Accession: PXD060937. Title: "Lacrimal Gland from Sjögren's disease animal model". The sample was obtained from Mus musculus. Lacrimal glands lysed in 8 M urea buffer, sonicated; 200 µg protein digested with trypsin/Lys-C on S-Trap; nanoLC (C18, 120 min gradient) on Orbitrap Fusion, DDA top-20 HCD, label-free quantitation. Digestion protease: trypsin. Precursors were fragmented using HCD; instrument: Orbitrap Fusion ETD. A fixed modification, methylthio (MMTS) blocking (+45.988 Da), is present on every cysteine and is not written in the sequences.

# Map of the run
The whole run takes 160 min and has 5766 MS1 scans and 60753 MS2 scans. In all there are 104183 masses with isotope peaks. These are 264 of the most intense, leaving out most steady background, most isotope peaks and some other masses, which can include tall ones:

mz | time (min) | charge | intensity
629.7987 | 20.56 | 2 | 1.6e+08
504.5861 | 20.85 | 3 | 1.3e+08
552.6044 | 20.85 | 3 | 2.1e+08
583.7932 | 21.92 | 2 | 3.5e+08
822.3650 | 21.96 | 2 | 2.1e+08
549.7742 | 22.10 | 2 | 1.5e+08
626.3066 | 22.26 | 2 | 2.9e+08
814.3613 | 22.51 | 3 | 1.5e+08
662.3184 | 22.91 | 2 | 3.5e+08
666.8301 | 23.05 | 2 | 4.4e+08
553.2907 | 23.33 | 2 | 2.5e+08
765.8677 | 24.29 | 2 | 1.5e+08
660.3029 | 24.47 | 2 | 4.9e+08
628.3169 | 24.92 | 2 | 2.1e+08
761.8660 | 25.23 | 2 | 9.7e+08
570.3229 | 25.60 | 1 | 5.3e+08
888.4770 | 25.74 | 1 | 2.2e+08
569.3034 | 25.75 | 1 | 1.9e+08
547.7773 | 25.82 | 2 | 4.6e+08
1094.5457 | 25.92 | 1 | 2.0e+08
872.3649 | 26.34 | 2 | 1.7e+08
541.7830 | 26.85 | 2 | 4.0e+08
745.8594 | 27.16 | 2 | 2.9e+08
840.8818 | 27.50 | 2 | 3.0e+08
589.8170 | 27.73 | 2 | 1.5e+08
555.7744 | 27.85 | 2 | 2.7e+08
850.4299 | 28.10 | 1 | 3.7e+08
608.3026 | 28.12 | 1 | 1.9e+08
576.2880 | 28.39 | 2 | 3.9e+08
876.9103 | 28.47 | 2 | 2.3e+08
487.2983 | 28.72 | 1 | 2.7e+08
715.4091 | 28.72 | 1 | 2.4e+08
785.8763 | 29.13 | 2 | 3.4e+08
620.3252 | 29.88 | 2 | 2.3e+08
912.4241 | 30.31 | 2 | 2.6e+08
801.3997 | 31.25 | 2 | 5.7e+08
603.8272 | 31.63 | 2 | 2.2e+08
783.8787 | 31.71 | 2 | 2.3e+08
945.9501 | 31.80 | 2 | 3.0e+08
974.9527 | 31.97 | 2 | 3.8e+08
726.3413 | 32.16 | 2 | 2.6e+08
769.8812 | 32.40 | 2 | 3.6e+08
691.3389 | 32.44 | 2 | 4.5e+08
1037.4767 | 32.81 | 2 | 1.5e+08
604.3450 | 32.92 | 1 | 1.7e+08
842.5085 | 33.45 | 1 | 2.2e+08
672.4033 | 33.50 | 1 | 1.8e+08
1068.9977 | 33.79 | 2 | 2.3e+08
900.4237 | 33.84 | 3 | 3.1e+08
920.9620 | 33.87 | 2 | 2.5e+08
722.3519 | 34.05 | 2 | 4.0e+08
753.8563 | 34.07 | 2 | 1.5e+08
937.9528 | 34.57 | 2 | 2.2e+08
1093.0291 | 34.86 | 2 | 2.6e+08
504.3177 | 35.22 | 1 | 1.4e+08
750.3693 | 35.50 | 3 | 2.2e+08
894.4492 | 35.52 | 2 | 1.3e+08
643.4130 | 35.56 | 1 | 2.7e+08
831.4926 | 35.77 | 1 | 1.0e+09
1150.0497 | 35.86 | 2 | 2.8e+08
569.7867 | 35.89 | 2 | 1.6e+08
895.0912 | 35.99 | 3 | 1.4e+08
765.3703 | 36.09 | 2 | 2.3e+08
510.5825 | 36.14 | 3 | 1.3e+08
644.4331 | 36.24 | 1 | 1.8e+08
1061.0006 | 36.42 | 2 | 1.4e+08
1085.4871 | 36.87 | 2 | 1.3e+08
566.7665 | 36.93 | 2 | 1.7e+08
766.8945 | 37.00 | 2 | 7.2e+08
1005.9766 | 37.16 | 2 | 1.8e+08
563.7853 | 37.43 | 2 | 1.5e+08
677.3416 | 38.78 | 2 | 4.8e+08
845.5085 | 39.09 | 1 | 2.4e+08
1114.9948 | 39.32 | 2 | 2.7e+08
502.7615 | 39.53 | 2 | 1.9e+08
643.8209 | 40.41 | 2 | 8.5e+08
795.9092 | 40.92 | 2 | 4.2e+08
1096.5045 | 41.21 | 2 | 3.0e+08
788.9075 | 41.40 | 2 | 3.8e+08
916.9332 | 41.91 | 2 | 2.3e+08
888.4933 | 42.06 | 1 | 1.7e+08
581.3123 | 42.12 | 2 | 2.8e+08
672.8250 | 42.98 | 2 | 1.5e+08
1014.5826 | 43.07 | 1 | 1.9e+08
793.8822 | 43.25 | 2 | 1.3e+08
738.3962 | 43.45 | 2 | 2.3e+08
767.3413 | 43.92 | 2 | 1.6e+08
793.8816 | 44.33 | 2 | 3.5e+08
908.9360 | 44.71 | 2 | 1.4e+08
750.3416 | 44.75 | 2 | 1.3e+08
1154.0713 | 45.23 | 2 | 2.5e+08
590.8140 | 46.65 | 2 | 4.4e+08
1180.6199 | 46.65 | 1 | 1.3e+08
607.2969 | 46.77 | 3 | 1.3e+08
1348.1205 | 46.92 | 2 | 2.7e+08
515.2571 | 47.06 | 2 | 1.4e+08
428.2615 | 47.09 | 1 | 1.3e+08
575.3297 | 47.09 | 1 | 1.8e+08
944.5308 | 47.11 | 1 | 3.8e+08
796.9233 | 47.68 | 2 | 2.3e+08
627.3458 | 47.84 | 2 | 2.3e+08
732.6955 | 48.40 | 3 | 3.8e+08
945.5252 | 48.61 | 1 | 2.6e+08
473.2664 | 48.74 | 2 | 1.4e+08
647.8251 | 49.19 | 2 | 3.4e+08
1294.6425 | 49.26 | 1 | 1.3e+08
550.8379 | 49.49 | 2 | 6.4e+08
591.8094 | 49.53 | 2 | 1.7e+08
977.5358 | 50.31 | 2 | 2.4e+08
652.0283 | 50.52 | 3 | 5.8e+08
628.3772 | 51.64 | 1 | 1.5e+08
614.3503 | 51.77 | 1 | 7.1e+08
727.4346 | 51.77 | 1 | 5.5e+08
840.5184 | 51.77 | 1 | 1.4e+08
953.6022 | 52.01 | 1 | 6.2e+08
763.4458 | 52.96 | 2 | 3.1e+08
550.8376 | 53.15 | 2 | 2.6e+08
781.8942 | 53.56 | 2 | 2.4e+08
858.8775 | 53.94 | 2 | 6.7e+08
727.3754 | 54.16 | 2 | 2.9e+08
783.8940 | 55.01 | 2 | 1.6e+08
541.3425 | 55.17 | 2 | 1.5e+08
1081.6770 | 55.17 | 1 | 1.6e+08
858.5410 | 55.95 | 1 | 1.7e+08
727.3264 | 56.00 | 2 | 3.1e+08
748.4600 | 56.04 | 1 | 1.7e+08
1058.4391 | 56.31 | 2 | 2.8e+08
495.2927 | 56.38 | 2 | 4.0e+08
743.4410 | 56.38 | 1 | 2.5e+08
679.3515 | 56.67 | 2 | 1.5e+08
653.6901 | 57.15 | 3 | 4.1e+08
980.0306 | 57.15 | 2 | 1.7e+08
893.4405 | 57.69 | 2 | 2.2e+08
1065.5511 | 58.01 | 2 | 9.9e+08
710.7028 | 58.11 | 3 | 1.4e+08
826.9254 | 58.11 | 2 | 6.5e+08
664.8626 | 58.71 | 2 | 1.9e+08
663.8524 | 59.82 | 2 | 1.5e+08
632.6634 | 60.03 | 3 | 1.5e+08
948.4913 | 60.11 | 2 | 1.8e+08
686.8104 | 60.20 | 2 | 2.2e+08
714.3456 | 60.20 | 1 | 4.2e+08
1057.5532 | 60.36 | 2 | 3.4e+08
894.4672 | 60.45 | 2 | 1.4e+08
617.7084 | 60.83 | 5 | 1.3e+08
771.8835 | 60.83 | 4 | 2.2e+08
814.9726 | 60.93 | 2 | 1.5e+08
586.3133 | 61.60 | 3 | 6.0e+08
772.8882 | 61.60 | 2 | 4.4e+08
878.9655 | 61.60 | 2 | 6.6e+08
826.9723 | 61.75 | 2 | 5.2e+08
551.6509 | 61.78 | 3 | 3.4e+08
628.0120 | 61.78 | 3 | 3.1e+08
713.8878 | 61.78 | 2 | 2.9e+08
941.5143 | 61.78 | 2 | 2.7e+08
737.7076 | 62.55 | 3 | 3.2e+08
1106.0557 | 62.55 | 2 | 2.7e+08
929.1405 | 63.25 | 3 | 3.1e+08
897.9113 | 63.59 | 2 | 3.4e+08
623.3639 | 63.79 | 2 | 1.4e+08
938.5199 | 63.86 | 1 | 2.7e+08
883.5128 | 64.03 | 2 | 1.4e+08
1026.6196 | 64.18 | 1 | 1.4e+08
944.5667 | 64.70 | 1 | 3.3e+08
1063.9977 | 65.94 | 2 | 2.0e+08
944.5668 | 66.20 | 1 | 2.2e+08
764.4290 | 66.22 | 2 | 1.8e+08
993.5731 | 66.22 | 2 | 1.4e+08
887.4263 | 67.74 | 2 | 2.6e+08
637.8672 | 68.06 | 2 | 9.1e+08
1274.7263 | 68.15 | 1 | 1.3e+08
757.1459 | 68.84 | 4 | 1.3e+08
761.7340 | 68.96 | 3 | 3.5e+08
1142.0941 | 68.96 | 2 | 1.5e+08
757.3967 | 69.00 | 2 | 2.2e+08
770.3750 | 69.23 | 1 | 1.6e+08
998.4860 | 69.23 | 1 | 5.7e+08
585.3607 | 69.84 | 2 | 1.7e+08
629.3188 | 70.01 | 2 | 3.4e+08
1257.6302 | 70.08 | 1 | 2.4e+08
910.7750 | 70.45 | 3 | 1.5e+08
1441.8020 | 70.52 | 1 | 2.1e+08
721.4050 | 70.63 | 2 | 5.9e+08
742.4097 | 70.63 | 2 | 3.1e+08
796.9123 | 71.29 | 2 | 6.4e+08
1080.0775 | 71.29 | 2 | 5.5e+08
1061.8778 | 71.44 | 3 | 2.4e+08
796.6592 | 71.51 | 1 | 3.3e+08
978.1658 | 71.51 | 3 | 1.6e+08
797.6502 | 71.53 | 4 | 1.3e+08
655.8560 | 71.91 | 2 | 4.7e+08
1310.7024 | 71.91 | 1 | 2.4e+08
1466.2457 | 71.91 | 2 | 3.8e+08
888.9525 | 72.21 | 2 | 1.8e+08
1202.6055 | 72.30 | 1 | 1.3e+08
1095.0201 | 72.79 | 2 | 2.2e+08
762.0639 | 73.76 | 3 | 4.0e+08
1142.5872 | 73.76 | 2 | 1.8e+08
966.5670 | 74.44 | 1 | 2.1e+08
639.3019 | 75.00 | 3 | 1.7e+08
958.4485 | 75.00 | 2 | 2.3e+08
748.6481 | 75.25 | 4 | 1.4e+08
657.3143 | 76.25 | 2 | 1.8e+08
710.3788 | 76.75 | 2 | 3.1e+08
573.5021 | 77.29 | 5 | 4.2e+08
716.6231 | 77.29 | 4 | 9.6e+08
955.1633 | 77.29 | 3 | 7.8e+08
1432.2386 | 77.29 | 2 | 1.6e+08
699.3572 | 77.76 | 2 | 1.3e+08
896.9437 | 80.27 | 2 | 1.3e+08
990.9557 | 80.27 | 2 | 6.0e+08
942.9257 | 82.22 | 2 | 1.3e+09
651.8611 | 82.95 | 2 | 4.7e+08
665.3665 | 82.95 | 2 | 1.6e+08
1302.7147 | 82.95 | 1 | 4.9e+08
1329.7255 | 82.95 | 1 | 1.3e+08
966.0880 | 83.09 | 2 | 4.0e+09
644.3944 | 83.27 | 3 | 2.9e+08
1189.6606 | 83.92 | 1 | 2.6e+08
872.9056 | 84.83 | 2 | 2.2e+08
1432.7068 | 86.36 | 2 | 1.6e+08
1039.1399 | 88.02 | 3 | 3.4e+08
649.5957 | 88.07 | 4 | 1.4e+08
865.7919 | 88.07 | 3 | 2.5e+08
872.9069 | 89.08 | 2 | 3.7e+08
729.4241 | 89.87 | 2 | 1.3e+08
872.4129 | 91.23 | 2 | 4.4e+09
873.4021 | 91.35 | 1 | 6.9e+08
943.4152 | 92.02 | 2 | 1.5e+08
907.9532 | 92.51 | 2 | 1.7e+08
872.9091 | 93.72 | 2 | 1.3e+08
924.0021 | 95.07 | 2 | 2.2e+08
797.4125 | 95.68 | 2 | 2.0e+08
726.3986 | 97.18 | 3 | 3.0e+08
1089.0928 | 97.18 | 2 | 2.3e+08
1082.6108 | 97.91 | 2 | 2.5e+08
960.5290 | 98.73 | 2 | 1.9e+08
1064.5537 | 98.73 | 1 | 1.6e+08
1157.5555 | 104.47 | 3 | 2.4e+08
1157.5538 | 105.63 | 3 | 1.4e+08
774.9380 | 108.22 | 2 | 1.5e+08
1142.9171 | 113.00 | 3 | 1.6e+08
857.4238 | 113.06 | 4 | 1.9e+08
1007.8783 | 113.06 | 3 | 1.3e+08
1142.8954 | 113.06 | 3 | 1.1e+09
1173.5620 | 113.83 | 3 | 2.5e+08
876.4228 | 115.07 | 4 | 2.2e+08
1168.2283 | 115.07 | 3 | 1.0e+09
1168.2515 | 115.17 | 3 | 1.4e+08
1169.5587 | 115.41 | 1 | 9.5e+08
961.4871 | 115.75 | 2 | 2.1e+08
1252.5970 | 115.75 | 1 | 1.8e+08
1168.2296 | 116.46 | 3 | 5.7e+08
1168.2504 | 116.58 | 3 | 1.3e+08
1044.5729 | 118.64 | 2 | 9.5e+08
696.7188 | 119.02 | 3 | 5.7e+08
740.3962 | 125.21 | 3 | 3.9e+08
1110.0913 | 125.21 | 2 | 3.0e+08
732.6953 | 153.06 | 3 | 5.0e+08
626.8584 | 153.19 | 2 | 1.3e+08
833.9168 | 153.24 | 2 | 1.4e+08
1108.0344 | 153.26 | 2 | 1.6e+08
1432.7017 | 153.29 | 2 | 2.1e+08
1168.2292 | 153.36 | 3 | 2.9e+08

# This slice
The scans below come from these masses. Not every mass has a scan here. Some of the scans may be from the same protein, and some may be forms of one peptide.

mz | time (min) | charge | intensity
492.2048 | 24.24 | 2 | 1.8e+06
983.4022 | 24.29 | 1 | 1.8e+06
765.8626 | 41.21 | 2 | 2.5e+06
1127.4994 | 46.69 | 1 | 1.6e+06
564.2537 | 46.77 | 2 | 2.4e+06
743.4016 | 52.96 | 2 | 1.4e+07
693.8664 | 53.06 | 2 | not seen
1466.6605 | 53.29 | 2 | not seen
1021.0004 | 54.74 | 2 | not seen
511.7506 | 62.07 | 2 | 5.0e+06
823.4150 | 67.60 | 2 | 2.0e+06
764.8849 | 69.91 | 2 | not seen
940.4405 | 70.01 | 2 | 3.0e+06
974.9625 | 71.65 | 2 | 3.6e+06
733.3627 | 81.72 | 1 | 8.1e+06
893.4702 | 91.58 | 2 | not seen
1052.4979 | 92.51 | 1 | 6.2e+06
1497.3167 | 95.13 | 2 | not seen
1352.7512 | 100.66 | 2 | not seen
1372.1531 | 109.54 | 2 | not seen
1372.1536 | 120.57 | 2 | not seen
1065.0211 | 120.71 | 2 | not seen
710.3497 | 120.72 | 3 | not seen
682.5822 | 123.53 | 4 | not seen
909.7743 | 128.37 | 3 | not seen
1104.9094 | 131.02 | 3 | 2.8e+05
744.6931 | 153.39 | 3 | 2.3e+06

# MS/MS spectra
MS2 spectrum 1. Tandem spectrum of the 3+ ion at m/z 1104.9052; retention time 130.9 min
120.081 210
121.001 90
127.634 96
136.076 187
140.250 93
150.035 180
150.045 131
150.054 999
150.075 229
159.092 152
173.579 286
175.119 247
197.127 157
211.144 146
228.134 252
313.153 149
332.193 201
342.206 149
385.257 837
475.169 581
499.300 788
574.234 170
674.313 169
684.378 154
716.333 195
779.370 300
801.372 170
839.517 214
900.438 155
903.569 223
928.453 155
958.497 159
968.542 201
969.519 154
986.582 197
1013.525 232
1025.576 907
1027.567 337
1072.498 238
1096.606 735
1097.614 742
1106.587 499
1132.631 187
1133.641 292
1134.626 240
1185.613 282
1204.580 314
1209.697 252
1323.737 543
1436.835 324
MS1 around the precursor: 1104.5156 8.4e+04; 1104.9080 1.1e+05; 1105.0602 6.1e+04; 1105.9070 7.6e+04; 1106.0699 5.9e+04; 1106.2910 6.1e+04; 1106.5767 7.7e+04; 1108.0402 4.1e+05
Peak annotations:
175.119: y1 +R
385.257: y3 +PL
499.300: y4 +N
839.517: y7 +NIL
968.542: y8 +E
1025.576: y9 +G
1096.606: y10 +A
1209.697: y11 +L
1323.737: y12 +N
1436.835: y13 +I
197.127: b2-H2O
928.453: b8-H2O
1072.498: b10-H2O
475.169: int(PLCD)
574.234: int(PLCDV)
159.092: W immonium
1097.614: y10 iso1
Match: ITWSELSESGLPLCDVVINLAGENILNPLR via the M+1 peak
Probability: 0.90
Competing matches: nothing close
Source protein: Epimerase family protein SDR39U1 (Sdr39u1, Q5M8N4)

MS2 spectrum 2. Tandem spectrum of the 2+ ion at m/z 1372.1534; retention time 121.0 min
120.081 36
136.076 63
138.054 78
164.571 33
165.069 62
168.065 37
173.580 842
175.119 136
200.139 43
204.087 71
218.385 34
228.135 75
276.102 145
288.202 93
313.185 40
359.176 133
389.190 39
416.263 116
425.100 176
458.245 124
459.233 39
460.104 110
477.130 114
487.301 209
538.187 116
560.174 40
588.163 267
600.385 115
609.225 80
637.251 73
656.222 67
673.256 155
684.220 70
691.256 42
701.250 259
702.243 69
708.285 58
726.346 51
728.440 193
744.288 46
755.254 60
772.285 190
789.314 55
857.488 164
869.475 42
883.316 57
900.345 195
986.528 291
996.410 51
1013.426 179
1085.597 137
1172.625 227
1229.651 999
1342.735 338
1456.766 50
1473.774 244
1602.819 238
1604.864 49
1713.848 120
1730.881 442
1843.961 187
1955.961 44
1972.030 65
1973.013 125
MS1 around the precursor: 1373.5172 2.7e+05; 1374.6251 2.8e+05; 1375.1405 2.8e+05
Peak annotations:
175.119: y1 +R
288.202: y2 +L
416.263: y3 +Q
487.301: y4 +A
600.385: y5 +L
728.440: y6 +Q
857.488: y7 +E
986.528: y8 +E
1085.597: y9 +V
1172.625: y10 +S
1229.651: y11 +G
1342.735: y12 +I
1473.774: y13 +M
1602.819: y14 +E
1730.881: y15 +Q
1843.961: y16 +I
1972.030: y17 +Q
460.104: b3 +YCM[Oxidation]
588.163: b4 +Q
701.250: b5 +L
772.285: b6 +A
900.345: b7 +Q
1013.426: b8 +I
1713.848: y15-NH3
637.251: b5-CH4SO
684.220: b5-NH3
708.285: b6-CH4SO
755.254: b6-NH3
883.316: b7-NH3
996.410: b8-NH3
673.256: a5
744.288: a6
276.102: int(M[Oxidation]Q)
313.185: int(QLA)
425.100: int(CM[Oxidation]Q)
538.187: int(CM[Oxidation]QL)
136.076: Y immonium
Match: YCM[Oxidation]QLAQIQEMIGSVEEQLAQLR
Probability: 0.99
Competing matches: nothing close
Source protein: Keratin, type I cytoskeletal 14 (Krt14, Q61781) (or a close relative), a common contaminant

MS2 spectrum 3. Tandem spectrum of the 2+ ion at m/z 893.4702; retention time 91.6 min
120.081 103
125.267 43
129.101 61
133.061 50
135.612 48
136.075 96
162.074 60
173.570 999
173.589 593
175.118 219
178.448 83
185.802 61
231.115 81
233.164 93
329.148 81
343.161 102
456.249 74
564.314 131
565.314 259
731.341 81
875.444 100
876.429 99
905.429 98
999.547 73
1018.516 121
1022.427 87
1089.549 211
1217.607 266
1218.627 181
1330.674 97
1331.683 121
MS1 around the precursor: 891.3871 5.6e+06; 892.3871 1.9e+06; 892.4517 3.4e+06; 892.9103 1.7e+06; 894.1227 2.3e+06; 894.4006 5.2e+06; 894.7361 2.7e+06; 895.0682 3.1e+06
Peak annotations:
175.118: y1 +R
905.429: y8
1018.516: y9 +L
1089.549: y10 +A
1217.607: y11 +Q
1330.674: y12 +L
343.161: b4
456.249: b5 +L
1331.683: y12 iso1
Match: LGGDLLQALNEITESGR
Probability: 0.90
Competing matches: nothing close
Source protein: Integrin beta-2 (Itgb2, P11835)

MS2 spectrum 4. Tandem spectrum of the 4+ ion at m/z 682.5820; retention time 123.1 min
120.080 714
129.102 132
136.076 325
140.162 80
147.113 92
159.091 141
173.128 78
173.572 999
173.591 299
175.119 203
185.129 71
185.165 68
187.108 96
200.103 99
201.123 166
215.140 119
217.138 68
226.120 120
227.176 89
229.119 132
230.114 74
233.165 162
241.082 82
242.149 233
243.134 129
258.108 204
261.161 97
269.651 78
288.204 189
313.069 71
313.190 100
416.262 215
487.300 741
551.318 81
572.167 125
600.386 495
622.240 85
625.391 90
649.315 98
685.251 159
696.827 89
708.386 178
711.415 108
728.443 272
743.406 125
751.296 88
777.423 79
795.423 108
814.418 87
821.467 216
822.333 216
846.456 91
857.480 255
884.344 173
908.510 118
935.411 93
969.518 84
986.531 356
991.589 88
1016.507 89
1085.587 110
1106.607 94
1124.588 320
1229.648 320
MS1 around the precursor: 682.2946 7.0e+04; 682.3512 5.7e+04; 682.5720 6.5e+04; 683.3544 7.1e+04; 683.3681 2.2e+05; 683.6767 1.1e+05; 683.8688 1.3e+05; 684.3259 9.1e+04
Against scan 2, this peptide measures about 15.99 Da lighter. Recurring here: that scan's y3, y4, y5, y6, y7, y8, y9 and y11. Shifted by that mass: scan 2's b4 to 572.167, b5 to 685.251, b7 to 884.344.
Peak annotations:
175.119: y1 +R
288.204: y2 +L
416.262: y3 +Q
487.300: y4 +A
600.386: y5 +L
728.443: y6 +Q
857.480: y7 +E
986.531: y8 +E
1085.587: y9 +V
1229.648: y11 +GS
313.069: b2 +YC
572.167: b4 +MQ
685.251: b5 +L
884.344: b7 +AQ
711.415: y6-NH3
313.190: int(QLA)
136.076: Y immonium
Match: YCMQLAQIQEMIGSVEEQLAQLR
Probability: 0.99
Competing matches: nothing close
Source protein: Keratin, type I cytoskeletal 14 (Krt14, Q61781) (or a close relative), a common contaminant

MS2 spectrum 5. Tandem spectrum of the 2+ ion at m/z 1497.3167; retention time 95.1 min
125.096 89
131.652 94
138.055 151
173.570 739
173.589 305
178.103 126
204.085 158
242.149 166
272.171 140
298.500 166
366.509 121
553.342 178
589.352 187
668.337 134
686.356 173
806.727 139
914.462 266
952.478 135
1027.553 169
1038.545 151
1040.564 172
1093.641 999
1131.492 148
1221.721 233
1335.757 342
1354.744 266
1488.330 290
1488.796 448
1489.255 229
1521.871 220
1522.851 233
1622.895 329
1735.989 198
Peak annotations:
272.171: y2 +PR
553.342: y5 +APL
1093.641: y11
1221.721: y12 +K
1335.757: y13 +N
1521.871: y14 +W
1622.895: y15 +T
1735.989: y16 +L
686.356: b6
914.462: b8 +LD
1027.553: b9 +I
668.337: b6-H2O
Match: LGDLWTLDIETLTWNKPSLSGVAPLPR via the M+1 peak
Probability: 0.90
Competing matches: nothing close
Source protein: Host cell factor 1 (Hcfc1, Q61191)

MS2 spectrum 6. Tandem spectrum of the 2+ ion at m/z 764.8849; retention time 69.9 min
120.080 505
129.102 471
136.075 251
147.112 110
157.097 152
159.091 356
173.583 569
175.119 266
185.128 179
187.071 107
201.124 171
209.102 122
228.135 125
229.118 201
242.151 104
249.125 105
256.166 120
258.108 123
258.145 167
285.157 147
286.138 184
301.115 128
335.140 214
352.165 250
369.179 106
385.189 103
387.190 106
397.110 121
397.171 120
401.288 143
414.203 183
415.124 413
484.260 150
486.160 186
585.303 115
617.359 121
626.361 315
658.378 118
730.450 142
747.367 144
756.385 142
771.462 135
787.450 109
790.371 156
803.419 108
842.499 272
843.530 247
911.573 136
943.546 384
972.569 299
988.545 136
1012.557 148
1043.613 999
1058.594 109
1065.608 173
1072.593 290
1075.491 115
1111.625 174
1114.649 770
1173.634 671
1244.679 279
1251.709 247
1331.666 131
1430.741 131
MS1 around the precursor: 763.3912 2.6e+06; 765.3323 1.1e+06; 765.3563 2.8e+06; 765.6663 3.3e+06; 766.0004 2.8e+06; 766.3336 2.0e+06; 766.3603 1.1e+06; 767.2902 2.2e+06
Peak annotations:
175.119: y1 +R
401.288: y3 +LL
617.359: y5 +TD
730.450: y6 +I
843.530: y7 +I
972.569: y8 +E
1043.613: y9 +A
1114.649: y10 +A
1251.709: y11 +H
626.361: y11²⁺
415.124: b3 +CQH
486.160: b4 +A
397.110: b3-H2O
756.385: precursor-NH3²⁺
Match: CQHAAEIITDLLR
Probability: 0.99
Competing matches: nothing close
Source protein: Far upstream element-binding protein 1 (Fubp1, Q91WJ8)

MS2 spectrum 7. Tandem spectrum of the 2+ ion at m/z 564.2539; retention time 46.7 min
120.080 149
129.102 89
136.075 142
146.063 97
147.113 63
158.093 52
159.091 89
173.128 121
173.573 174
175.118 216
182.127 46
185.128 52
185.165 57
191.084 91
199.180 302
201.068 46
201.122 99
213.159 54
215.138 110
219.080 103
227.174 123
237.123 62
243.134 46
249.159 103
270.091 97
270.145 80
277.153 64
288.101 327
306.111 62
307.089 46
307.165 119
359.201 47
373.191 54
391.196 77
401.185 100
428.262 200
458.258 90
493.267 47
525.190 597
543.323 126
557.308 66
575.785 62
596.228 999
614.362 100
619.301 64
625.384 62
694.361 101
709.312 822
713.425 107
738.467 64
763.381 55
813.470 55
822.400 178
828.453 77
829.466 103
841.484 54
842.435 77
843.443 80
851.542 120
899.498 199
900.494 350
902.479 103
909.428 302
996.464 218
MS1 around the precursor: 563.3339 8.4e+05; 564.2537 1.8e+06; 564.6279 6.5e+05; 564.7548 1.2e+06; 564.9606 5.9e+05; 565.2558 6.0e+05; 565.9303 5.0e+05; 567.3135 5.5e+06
Peak annotations:
175.118: y1 +R
525.190: y5
596.228: y6 +A
709.312: y7 +L
822.400: y8 +I
909.428: y9 +S
996.464: y10 +S
219.080: b2 +MS
306.111: b3 +S
158.093: y1-NH3
307.089: y2-NH3
201.068: b2-H2O
288.101: b3-H2O
401.185: b4-H2O
191.084: a2
173.128: int(SI-CO)
185.128: int(LA)
201.122: int(SI)
Match: MSSILAGGSCR
Probability: 0.99
Competing matches: nothing close
Source protein: Keratin, type I cytoskeletal 14 (Krt14, Q61781) (or a close relative), a common contaminant
Probably mixed in: LIADVAPSAIR, charge 2, m/z 563.33; its peaks: b2 227.174, y5 543.323, y6 614.362, y8 828.453, y9 899.498

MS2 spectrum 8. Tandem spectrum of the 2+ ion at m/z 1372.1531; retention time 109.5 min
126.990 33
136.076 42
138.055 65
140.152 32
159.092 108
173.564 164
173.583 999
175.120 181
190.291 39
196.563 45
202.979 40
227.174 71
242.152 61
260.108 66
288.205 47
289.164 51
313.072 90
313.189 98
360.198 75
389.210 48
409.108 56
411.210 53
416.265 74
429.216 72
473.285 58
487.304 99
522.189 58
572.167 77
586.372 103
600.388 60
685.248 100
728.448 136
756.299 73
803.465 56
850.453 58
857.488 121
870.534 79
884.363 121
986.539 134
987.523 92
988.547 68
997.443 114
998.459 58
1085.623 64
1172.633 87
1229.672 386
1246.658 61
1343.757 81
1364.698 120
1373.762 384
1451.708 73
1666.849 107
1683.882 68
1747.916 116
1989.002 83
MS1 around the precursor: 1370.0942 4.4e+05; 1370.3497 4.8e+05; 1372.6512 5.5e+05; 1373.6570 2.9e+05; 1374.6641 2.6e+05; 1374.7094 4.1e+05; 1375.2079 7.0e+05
The same precursor as scan 2, but 11 min earlier. A modification may sit on another residue here, which would move the fragments between the two sites. Shared peaks include scan 2's y3, y4, y5, y6, y7, y8, y10 and y11.
Peak annotations:
175.120: y1 +R
288.205: y2 +L
416.265: y3 +Q
487.304: y4 +A
600.388: y5 +L
728.448: y6 +Q
857.488: y7 +E
986.539: y8 +E
1085.623: y9 +V
1172.633: y10 +S
1229.672: y11 +G
313.072: b2 +YC
572.167: b4 +MQ
685.248: b5 +L
756.299: b6 +A
884.363: b7 +Q
997.443: b8 +I
313.189: int(QLA)
409.108: int(CMQ)
522.189: int(CMQL)
136.076: Y immonium
Match: YCMQLAQIQEM[Oxidation]IGSVEEQLAQLR
Probability: 0.99
Competing matches: nothing close
Source protein: Keratin, type I cytoskeletal 14 (Krt14, Q61781) (or a close relative), a common contaminant

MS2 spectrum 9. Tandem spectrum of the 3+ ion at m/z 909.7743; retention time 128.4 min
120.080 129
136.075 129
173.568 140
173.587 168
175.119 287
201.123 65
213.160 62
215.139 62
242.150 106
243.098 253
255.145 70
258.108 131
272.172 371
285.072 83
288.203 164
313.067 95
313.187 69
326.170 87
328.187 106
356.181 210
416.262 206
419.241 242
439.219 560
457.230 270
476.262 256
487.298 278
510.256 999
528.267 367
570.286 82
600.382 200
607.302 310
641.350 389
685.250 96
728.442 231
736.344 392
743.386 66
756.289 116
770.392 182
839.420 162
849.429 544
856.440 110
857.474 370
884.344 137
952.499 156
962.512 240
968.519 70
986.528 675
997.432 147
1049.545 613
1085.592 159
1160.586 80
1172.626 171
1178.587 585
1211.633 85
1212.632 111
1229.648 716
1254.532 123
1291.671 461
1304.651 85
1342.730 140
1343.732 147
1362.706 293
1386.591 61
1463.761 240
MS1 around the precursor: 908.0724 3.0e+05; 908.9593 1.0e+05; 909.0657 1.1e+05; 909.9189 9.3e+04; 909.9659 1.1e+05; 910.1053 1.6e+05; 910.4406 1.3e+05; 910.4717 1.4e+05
The same neutral mass as scan 4, in a different charge state, but 5 min later. Shared peaks include scan 4's y2, y3, y4, y5, y6, y8, y9 and y11.
Peak annotations:
175.119: y1 +R
288.203: y2 +L
416.262: y3 +Q
487.298: y4 +A
600.382: y5 +L
728.442: y6 +Q
986.528: y8 +EE
1085.592: y9 +V
1172.626: y10 +S
1229.648: y11 +G
1342.730: y12 +I
313.067: b2 +YC
685.250: b5 +MQL
756.289: b6 +A
884.344: b7 +Q
997.432: b8 +I
1254.532: b10 +QE
968.519: y8-H2O
1211.633: y11-H2O
1212.632: y11-NH3
285.072: a2
313.187: int(QLA)
136.075: Y immonium
1343.732: y12 iso1
Match: YCMQLAQIQEMIGSVEEQLAQLR
Probability: 0.99
Competing matches: nothing close
Source protein: Keratin, type I cytoskeletal 14 (Krt14, Q61781) (or a close relative), a common contaminant

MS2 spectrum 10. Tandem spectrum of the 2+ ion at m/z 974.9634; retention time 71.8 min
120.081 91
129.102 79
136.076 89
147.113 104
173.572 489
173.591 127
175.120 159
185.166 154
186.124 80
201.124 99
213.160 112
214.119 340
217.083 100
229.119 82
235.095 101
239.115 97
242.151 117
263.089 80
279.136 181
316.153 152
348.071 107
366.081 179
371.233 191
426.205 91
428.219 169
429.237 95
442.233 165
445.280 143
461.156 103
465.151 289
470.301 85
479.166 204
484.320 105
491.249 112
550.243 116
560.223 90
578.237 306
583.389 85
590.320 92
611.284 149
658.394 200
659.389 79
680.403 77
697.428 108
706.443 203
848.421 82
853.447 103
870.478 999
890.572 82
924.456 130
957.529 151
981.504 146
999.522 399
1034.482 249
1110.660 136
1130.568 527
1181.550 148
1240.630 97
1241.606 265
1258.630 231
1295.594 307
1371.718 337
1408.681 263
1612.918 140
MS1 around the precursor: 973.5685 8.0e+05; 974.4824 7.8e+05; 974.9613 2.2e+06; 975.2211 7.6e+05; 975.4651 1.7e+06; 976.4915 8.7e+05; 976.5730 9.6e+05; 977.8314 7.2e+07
Peak annotations:
147.113: y1 +K
445.280: y4 +NAL
658.394: y6 +NV
870.478: y8 +PD
999.522: y9 +E
1130.568: y10 +M
1258.630: y11 +Q
1371.718: y12 +L
263.089: b2 +IC
479.166: b4 +SE
578.237: b5 +V
129.102: y1-H2O
853.447: y8-NH3
981.504: y9-H2O
1240.630: y11-H2O
1241.606: y11-NH3
461.156: b4-H2O
560.223: b5-H2O
235.095: a2
550.243: a5
316.153: int(SEV)
348.071: int(CSE-H2O)
366.081: int(CSE)
426.205: int(PDNV)
429.237: int(SEVL)
465.151: int(CSEV)
611.284: int(PDNVNA)
Match: ICSEVLQMEPDNVNALK
Probability: 0.99
Competing matches: nothing close
Source protein: DnaJ homolog subfamily C member 3 (Dnajc3, Q91YW3)

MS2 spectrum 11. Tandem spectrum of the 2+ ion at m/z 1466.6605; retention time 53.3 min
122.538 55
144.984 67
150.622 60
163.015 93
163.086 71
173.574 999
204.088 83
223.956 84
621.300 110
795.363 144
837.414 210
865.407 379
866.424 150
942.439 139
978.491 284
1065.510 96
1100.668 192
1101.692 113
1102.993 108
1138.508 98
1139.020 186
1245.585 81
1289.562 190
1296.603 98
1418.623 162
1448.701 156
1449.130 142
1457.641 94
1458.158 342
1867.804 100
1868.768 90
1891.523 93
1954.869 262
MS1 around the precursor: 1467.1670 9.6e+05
Peak annotations:
621.300: y6
795.363: y8 +SS
942.439: y9 +F
1418.623: y14
1867.804: y18
1954.869: y19 +S
1102.993: y21²⁺ +HL
1138.508: y22²⁺ +A
865.407: b8
978.491: b9 +L
1065.510: b10 +S
837.414: a8
1457.641: precursor-H2O²⁺
1458.158: precursor-NH3²⁺
1139.020: y22²⁺ iso1
Match: LLEGEDAHLSSSQFSSSSQFSSGSQSSR
Probability: 0.90
Competing matches: nothing close
Source protein: Keratin, type I cytoskeletal 14 (Krt14, Q61781) (or a close relative), a common contaminant

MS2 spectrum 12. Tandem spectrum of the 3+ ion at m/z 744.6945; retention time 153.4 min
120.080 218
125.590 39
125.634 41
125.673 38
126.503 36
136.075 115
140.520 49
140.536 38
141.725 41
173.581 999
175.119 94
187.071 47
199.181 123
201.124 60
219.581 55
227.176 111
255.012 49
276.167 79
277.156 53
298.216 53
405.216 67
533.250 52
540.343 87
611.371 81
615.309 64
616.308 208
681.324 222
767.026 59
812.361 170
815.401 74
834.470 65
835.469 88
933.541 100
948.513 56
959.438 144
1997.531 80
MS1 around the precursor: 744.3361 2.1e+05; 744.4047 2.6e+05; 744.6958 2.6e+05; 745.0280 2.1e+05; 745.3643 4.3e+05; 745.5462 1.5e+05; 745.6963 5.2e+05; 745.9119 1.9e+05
Peak annotations:
175.119: y1 +R
276.167: y2 +T
405.216: y3 +E
681.324: y5 +FE
812.361: y6 +M
959.438: y7 +F
227.176: b2 +LL
540.343: b5 +IAE
199.181: a2
298.216: int(LIA)
120.080: F immonium
Match: LLIAELAISACEFMFEETR
Probability: 0.90
Competing matches: nothing close
Source protein: Long-chain specific acyl-CoA dehydrogenase, mitochondrial (Acadl, P51174)

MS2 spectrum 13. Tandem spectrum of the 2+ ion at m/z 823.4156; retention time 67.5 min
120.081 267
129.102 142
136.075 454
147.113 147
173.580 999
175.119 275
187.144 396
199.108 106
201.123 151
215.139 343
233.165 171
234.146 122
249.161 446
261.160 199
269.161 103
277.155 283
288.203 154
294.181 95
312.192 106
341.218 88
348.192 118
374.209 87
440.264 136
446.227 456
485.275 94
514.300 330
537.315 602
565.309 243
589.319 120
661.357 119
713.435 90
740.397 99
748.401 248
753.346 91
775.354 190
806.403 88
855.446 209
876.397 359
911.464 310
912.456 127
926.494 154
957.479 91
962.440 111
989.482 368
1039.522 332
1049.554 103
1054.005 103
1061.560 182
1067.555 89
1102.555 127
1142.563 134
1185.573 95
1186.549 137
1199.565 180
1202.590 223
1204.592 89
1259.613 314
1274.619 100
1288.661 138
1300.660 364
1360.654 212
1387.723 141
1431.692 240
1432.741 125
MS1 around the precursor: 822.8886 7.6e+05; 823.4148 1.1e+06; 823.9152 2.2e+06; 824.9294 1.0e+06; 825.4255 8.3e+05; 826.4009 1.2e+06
Peak annotations:
175.119: y1 +R
288.203: y2 +L
514.300: y4 +PE
748.401: y6 +SF
911.464: y7 +Y
1039.522: y8 +Q
1202.590: y9 +Y
1259.613: y10 +G
1360.654: y11 +T
1431.692: y12 +A
215.139: b2 +TL
187.144: a2
120.081: F immonium
136.075: Y immonium
Match: TLATGYQYSFPELR
Probability: 0.99
Competing matches: nothing close
Source protein: Epimerase family protein SDR39U1 (Sdr39u1, Q5M8N4)

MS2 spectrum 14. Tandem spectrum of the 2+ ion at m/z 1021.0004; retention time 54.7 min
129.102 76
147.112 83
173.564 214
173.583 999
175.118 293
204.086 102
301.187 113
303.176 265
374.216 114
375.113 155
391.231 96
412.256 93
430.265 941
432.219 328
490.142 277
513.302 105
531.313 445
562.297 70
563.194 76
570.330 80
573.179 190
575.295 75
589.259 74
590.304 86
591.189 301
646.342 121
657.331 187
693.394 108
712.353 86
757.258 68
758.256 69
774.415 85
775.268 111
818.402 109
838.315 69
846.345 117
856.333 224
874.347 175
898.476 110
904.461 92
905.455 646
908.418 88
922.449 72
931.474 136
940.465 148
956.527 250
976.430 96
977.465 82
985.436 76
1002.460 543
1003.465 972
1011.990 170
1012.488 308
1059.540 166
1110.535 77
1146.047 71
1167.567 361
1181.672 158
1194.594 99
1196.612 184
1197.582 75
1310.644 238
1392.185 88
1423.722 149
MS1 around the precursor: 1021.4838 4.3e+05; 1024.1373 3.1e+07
Peak annotations:
175.118: y1 +R
374.216: y3 +QA
818.402: y7
931.474: y8 +L
1059.540: y9 +Q
1196.612: y10 +H
1423.722: y12 +LN
1110.535: b10
1310.644: b12 +LS
904.461: y16-NH3²⁺
1011.990: precursor-H2O²⁺
1012.488: precursor-NH3²⁺
Match: ESSNSLLNHQLSEIDQAR
Probability: 0.90
Competing matches: nothing close
Source protein: HBS1-like protein (Hbs1l, Q69ZS7)

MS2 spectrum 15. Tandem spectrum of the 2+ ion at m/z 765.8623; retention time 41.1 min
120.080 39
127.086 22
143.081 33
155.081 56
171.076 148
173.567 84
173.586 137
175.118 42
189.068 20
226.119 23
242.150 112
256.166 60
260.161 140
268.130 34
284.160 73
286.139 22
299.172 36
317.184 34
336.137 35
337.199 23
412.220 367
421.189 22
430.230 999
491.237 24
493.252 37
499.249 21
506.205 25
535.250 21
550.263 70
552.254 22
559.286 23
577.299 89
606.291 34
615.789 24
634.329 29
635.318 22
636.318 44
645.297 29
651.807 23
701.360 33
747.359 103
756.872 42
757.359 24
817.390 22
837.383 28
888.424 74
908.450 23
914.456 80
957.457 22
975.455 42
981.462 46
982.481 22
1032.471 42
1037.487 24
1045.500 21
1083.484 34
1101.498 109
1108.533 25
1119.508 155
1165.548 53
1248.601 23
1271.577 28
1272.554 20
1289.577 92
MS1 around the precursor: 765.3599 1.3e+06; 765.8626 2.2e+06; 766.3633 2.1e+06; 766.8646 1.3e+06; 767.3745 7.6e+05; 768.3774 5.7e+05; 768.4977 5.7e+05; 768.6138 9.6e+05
Peak annotations: none
Match: unidentified

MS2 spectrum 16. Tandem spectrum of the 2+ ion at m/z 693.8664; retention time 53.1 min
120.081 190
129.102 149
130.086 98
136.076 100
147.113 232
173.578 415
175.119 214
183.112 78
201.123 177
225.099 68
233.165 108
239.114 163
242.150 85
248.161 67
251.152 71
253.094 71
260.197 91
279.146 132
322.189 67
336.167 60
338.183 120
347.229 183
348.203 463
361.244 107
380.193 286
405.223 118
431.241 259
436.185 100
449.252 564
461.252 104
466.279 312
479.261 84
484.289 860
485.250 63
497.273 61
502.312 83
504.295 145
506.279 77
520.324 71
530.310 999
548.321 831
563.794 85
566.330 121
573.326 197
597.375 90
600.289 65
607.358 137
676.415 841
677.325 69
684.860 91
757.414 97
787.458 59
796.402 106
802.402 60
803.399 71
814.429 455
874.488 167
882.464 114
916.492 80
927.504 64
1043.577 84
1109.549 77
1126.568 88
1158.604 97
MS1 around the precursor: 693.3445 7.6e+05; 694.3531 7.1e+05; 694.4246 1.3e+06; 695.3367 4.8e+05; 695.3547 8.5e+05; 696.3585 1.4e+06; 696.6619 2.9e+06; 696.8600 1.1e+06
Peak annotations:
147.113: y1 +K
260.197: y2 +L
361.244: y3 +T
573.326: y5 +PD
787.458: y7 +TL
874.488: y8 +S
506.279: y9²⁺ +H
1126.568: y10 +D
563.794: y10²⁺
129.102: y1-H2O
130.086: y1-NH3
497.273: y9-H2O²⁺
1109.549: y10-NH3
796.402: b7-H2O
233.165: a2
684.860: precursor-H2O²⁺
120.081: F immonium
Match: FLDHSTLPDTLK
Probability: 0.99
Competing matches: nothing close
Source protein: Integrin beta-2 (Itgb2, P11835)

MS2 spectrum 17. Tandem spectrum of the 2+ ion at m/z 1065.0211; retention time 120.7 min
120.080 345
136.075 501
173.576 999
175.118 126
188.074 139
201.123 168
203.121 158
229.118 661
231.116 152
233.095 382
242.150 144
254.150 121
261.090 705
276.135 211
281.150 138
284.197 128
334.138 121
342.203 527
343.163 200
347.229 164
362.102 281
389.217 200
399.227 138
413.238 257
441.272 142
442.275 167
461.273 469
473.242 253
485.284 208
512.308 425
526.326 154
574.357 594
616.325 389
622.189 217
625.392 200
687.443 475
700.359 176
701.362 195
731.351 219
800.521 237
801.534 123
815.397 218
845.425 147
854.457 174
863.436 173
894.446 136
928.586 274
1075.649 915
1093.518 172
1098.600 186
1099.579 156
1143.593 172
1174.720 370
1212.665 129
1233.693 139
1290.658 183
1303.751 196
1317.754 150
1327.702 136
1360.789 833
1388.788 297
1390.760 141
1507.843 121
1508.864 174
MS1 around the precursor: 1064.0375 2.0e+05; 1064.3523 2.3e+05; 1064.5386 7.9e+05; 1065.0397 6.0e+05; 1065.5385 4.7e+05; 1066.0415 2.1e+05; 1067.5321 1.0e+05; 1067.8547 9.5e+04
Peak annotations:
347.229: y3 +TVK
461.273: y4 +N
574.357: y5 +L
687.443: y6 +I
800.521: y7 +I
928.586: y8 +Q
1075.649: y9 +F
1174.720: y10 +V
1303.751: y11 +E
1360.789: y12 +G
1507.843: y13 +F
261.090: b2 +ME
622.189: b5 +MDD
233.095: a2
334.138: int(FGE)
362.102: int(MDD)
389.217: int(FQI)
120.080: F immonium
Match: MEMDDFGEVFQIILNTVK
Probability: 0.99
Competing matches: nothing close
Source protein: Protein diaphanous homolog 1 (Diaph1, O08808)

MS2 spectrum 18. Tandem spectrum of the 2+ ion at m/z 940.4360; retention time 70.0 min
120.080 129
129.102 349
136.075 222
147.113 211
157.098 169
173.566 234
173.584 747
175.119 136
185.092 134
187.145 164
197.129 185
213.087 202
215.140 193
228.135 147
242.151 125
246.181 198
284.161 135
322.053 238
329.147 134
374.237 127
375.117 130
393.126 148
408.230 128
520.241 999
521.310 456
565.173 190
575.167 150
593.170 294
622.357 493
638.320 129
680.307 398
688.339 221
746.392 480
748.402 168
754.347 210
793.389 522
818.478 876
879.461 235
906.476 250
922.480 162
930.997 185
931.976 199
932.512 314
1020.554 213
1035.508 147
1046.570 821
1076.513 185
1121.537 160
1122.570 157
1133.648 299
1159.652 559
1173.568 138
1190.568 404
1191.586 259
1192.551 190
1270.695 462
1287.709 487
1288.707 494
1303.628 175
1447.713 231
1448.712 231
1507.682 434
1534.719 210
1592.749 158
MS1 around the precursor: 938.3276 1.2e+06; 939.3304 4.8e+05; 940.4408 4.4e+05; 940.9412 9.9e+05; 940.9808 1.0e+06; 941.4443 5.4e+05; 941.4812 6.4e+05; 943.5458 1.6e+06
Peak annotations:
147.113: y1 +K
246.181: y2 +V
374.237: y3 +Q
521.310: y4 +F
622.357: y5 +T
818.478: y7 +PV
932.512: y8 +N
1046.570: y9 +N
1159.652: y10 +I
1287.709: y11 +Q
322.053: b3 +GDC
593.170: b6 +DGV
129.102: y1-H2O
1270.695: y11-NH3
575.167: b6-H2O
565.173: a6
120.080: F immonium
1288.707: y11 iso1
Match: GDCDGVQINNPVTFQVK
Probability: 0.99
Competing matches: nothing close
Source protein: Integrin beta-2 (Itgb2, P11835)

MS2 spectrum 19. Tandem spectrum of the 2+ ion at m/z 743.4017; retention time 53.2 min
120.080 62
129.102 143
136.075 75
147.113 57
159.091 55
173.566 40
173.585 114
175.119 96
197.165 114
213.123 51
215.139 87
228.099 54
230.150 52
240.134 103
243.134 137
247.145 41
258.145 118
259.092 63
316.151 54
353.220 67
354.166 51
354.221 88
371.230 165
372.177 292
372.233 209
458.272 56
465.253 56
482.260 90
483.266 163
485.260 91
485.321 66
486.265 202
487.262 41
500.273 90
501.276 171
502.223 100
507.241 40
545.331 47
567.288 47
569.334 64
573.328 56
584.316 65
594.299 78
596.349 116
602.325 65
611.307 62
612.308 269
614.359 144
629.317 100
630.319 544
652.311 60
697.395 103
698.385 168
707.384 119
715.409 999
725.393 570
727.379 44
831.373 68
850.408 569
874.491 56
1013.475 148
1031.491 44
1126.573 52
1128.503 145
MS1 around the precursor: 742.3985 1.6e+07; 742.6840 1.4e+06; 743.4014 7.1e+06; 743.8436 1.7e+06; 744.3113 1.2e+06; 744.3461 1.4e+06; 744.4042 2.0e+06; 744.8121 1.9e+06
Against scan 16, the neutral mass is about 99.07 Da heavier. Shared peaks include scan 16's y1, y5, y8 and y10.
Peak annotations:
147.113: y1 +K
573.328: y5
874.491: y8 +STL
1126.573: y10 +DH
247.145: b2 +VF
612.308: b5 +LDH
129.102: y1-H2O
594.299: b5-H2O
584.316: a5
120.080: F immonium
Match: VFLDHSTLPDTLK
Probability: 0.90
Competing matches: nothing close
Source protein: Integrin beta-2 (Itgb2, P11835)

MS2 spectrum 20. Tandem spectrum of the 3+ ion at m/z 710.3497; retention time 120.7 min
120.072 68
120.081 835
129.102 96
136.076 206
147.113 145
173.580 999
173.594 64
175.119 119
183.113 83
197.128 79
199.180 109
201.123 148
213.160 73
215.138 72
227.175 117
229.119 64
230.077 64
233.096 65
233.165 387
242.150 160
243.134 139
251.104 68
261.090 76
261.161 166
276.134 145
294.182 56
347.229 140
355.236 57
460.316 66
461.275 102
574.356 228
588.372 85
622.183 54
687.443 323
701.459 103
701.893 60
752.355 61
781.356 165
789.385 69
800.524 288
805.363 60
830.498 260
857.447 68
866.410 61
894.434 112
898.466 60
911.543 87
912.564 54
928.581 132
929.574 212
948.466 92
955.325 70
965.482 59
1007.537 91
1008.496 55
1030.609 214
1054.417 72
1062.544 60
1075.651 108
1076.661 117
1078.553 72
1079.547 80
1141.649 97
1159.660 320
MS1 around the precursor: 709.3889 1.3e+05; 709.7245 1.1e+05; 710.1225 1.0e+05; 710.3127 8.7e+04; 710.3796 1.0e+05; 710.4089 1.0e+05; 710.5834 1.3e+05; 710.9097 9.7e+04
Same neutral mass as scan 17, at another charge and at about the same time. Recurring here: scan 17's b5, y3, y4, y5, y6, y7, y8 and y9.
Peak annotations:
147.113: y1 +K
347.229: y3 +TV
461.275: y4 +N
574.356: y5 +L
687.443: y6 +I
800.524: y7 +I
928.581: y8 +Q
1075.651: y9 +F
261.090: b2 +ME
622.183: b5 +MDD
955.325: b8 +FGE
129.102: y1-H2O
233.096: a2
355.236: int(QII)
120.081: F immonium
1076.661: y9 iso1
Match: MEMDDFGEVFQIILNTVK
Probability: 0.99
Competing matches: nothing close
Source protein: Protein diaphanous homolog 1 (Diaph1, O08808)

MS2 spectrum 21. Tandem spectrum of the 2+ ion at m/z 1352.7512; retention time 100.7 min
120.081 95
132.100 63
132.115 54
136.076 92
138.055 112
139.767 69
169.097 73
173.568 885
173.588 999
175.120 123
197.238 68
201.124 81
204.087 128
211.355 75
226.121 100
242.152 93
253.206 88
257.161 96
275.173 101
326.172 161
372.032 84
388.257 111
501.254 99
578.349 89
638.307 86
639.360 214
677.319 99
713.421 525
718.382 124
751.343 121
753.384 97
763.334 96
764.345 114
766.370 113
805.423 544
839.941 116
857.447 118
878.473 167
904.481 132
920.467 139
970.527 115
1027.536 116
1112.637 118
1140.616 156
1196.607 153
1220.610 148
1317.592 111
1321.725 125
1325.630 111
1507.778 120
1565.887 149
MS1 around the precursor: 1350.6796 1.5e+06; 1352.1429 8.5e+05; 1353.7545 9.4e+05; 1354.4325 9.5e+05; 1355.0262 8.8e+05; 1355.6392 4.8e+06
Peak annotations:
275.173: y2 +QK
388.257: y3 +I
713.421: y6 +PDL
639.360: b6
857.447: b8 +M[Oxidation]A
970.527: b9 +L
1027.536: b10 +G
1140.616: b11 +L
257.161: y2-H2O
1112.637: a11
120.081: F immonium
Match: FGLAHLM[Oxidation]ALGLGPWLAVEVPDLIQK
Probability: 0.90
Competing matches: nothing close
Source protein: Ubiquitin-fold modifier-conjugating enzyme 1 (Ufc1, Q9CR09)

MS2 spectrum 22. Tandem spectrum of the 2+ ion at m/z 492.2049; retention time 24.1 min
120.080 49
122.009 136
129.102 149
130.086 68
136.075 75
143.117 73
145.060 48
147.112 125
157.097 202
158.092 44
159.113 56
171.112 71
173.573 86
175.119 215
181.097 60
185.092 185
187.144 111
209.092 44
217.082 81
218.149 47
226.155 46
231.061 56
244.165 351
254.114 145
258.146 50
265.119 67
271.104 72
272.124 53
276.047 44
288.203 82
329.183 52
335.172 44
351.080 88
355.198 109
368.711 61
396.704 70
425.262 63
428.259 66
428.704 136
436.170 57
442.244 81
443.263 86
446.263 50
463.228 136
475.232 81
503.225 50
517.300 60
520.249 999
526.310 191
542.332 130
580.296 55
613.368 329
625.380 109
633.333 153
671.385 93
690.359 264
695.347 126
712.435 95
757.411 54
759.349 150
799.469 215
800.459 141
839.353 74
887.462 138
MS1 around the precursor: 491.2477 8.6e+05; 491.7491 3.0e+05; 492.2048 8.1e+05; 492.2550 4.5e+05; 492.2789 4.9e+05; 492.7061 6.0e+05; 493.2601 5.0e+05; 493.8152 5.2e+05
Peak annotations:
175.119: y1 +R
463.228: y5
520.249: y6 +G
633.333: y7 +I
690.359: y8 +G
839.353: y9 +C
145.060: b2 +GS
351.080: b4 +CG
158.092: y1-NH3
503.225: y6-NH3
276.047: b3-H2O
Match: GSCGIGGGSSR
Probability: 0.99
Competing matches: nothing close
Source protein: Keratin, type I cytoskeletal 14 (Krt14, Q61781) (or a close relative), a common contaminant

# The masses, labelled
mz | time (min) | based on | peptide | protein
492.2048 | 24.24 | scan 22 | GSCGIGGGSSR | Krt14 (or a close relative), a contaminant
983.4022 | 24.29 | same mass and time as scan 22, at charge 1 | GSCGIGGGSSR | Krt14 (or a close relative), a contaminant
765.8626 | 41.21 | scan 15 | not assigned | -
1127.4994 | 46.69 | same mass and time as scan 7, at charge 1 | MSSILAGGSCR | Krt14 (or a close relative), a contaminant
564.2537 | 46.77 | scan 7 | MSSILAGGSCR | Krt14 (or a close relative), a contaminant
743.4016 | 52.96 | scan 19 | VFLDHSTLPDTLK | Itgb2
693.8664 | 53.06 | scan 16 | FLDHSTLPDTLK | Itgb2
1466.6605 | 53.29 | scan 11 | LLEGEDAHLSSSQFSSSSQFSSGSQSSR | Krt14 (or a close relative), a contaminant
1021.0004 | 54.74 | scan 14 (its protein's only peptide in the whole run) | ESSNSLLNHQLSEIDQAR | Hbs1l (rests on one peptide)
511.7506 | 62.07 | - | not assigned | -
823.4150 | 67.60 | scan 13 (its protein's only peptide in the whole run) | TLATGYQYSFPELR | Sdr39u1 (rests on one peptide)
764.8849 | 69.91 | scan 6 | CQHAAEIITDLLR | Fubp1
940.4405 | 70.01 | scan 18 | GDCDGVQINNPVTFQVK | Itgb2
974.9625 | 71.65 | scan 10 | ICSEVLQMEPDNVNALK | Dnajc3
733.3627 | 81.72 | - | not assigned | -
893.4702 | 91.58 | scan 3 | LGGDLLQALNEITESGR | Itgb2
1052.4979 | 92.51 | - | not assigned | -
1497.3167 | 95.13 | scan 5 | LGDLWTLDIETLTWNKPSLSGVAPLPR via the M+1 peak | Hcfc1
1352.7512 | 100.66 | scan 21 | FGLAHLM[Oxidation]ALGLGPWLAVEVPDLIQK | Ufc1
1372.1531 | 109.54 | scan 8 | YCMQLAQIQEM[Oxidation]IGSVEEQLAQLR | Krt14 (or a close relative), a contaminant
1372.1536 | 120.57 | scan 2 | YCM[Oxidation]QLAQIQEMIGSVEEQLAQLR | Krt14 (or a close relative), a contaminant
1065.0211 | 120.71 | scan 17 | MEMDDFGEVFQIILNTVK | Diaph1
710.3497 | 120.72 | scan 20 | MEMDDFGEVFQIILNTVK | Diaph1
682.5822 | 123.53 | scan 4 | YCMQLAQIQEMIGSVEEQLAQLR | Krt14 (or a close relative), a contaminant
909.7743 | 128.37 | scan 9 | YCMQLAQIQEMIGSVEEQLAQLR | Krt14 (or a close relative), a contaminant
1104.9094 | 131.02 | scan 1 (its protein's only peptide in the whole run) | ITWSELSESGLPLCDVVINLAGENILNPLR via the M+1 peak | Sdr39u1 (rests on one peptide)
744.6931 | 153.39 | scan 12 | LLIAELAISACEFMFEETR | Acadl

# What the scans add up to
- Scans 1 and 13: 2 peptides of Epimerase family protein SDR39U1 (Sdr39u1, Q5M8N4). These scans cover residues 39-68 and 272-285 of its 293 residues.
- Scans 2, 4, 7, 8, 9, 11 and 22: 4 peptides of Keratin, type I cytoskeletal 14 (Krt14, Q61781), a common contaminant. These scans cover residues 16-37, 372-394 and 424-451 of its 484 residues. 2 of the peptides could also come from a close relative.
- Scans 3, 16, 18 and 19: 4 peptides of Integrin beta-2 (Itgb2, P11835). These scans cover residues 150-166, 368-380 and 399-415 of its 771 residues.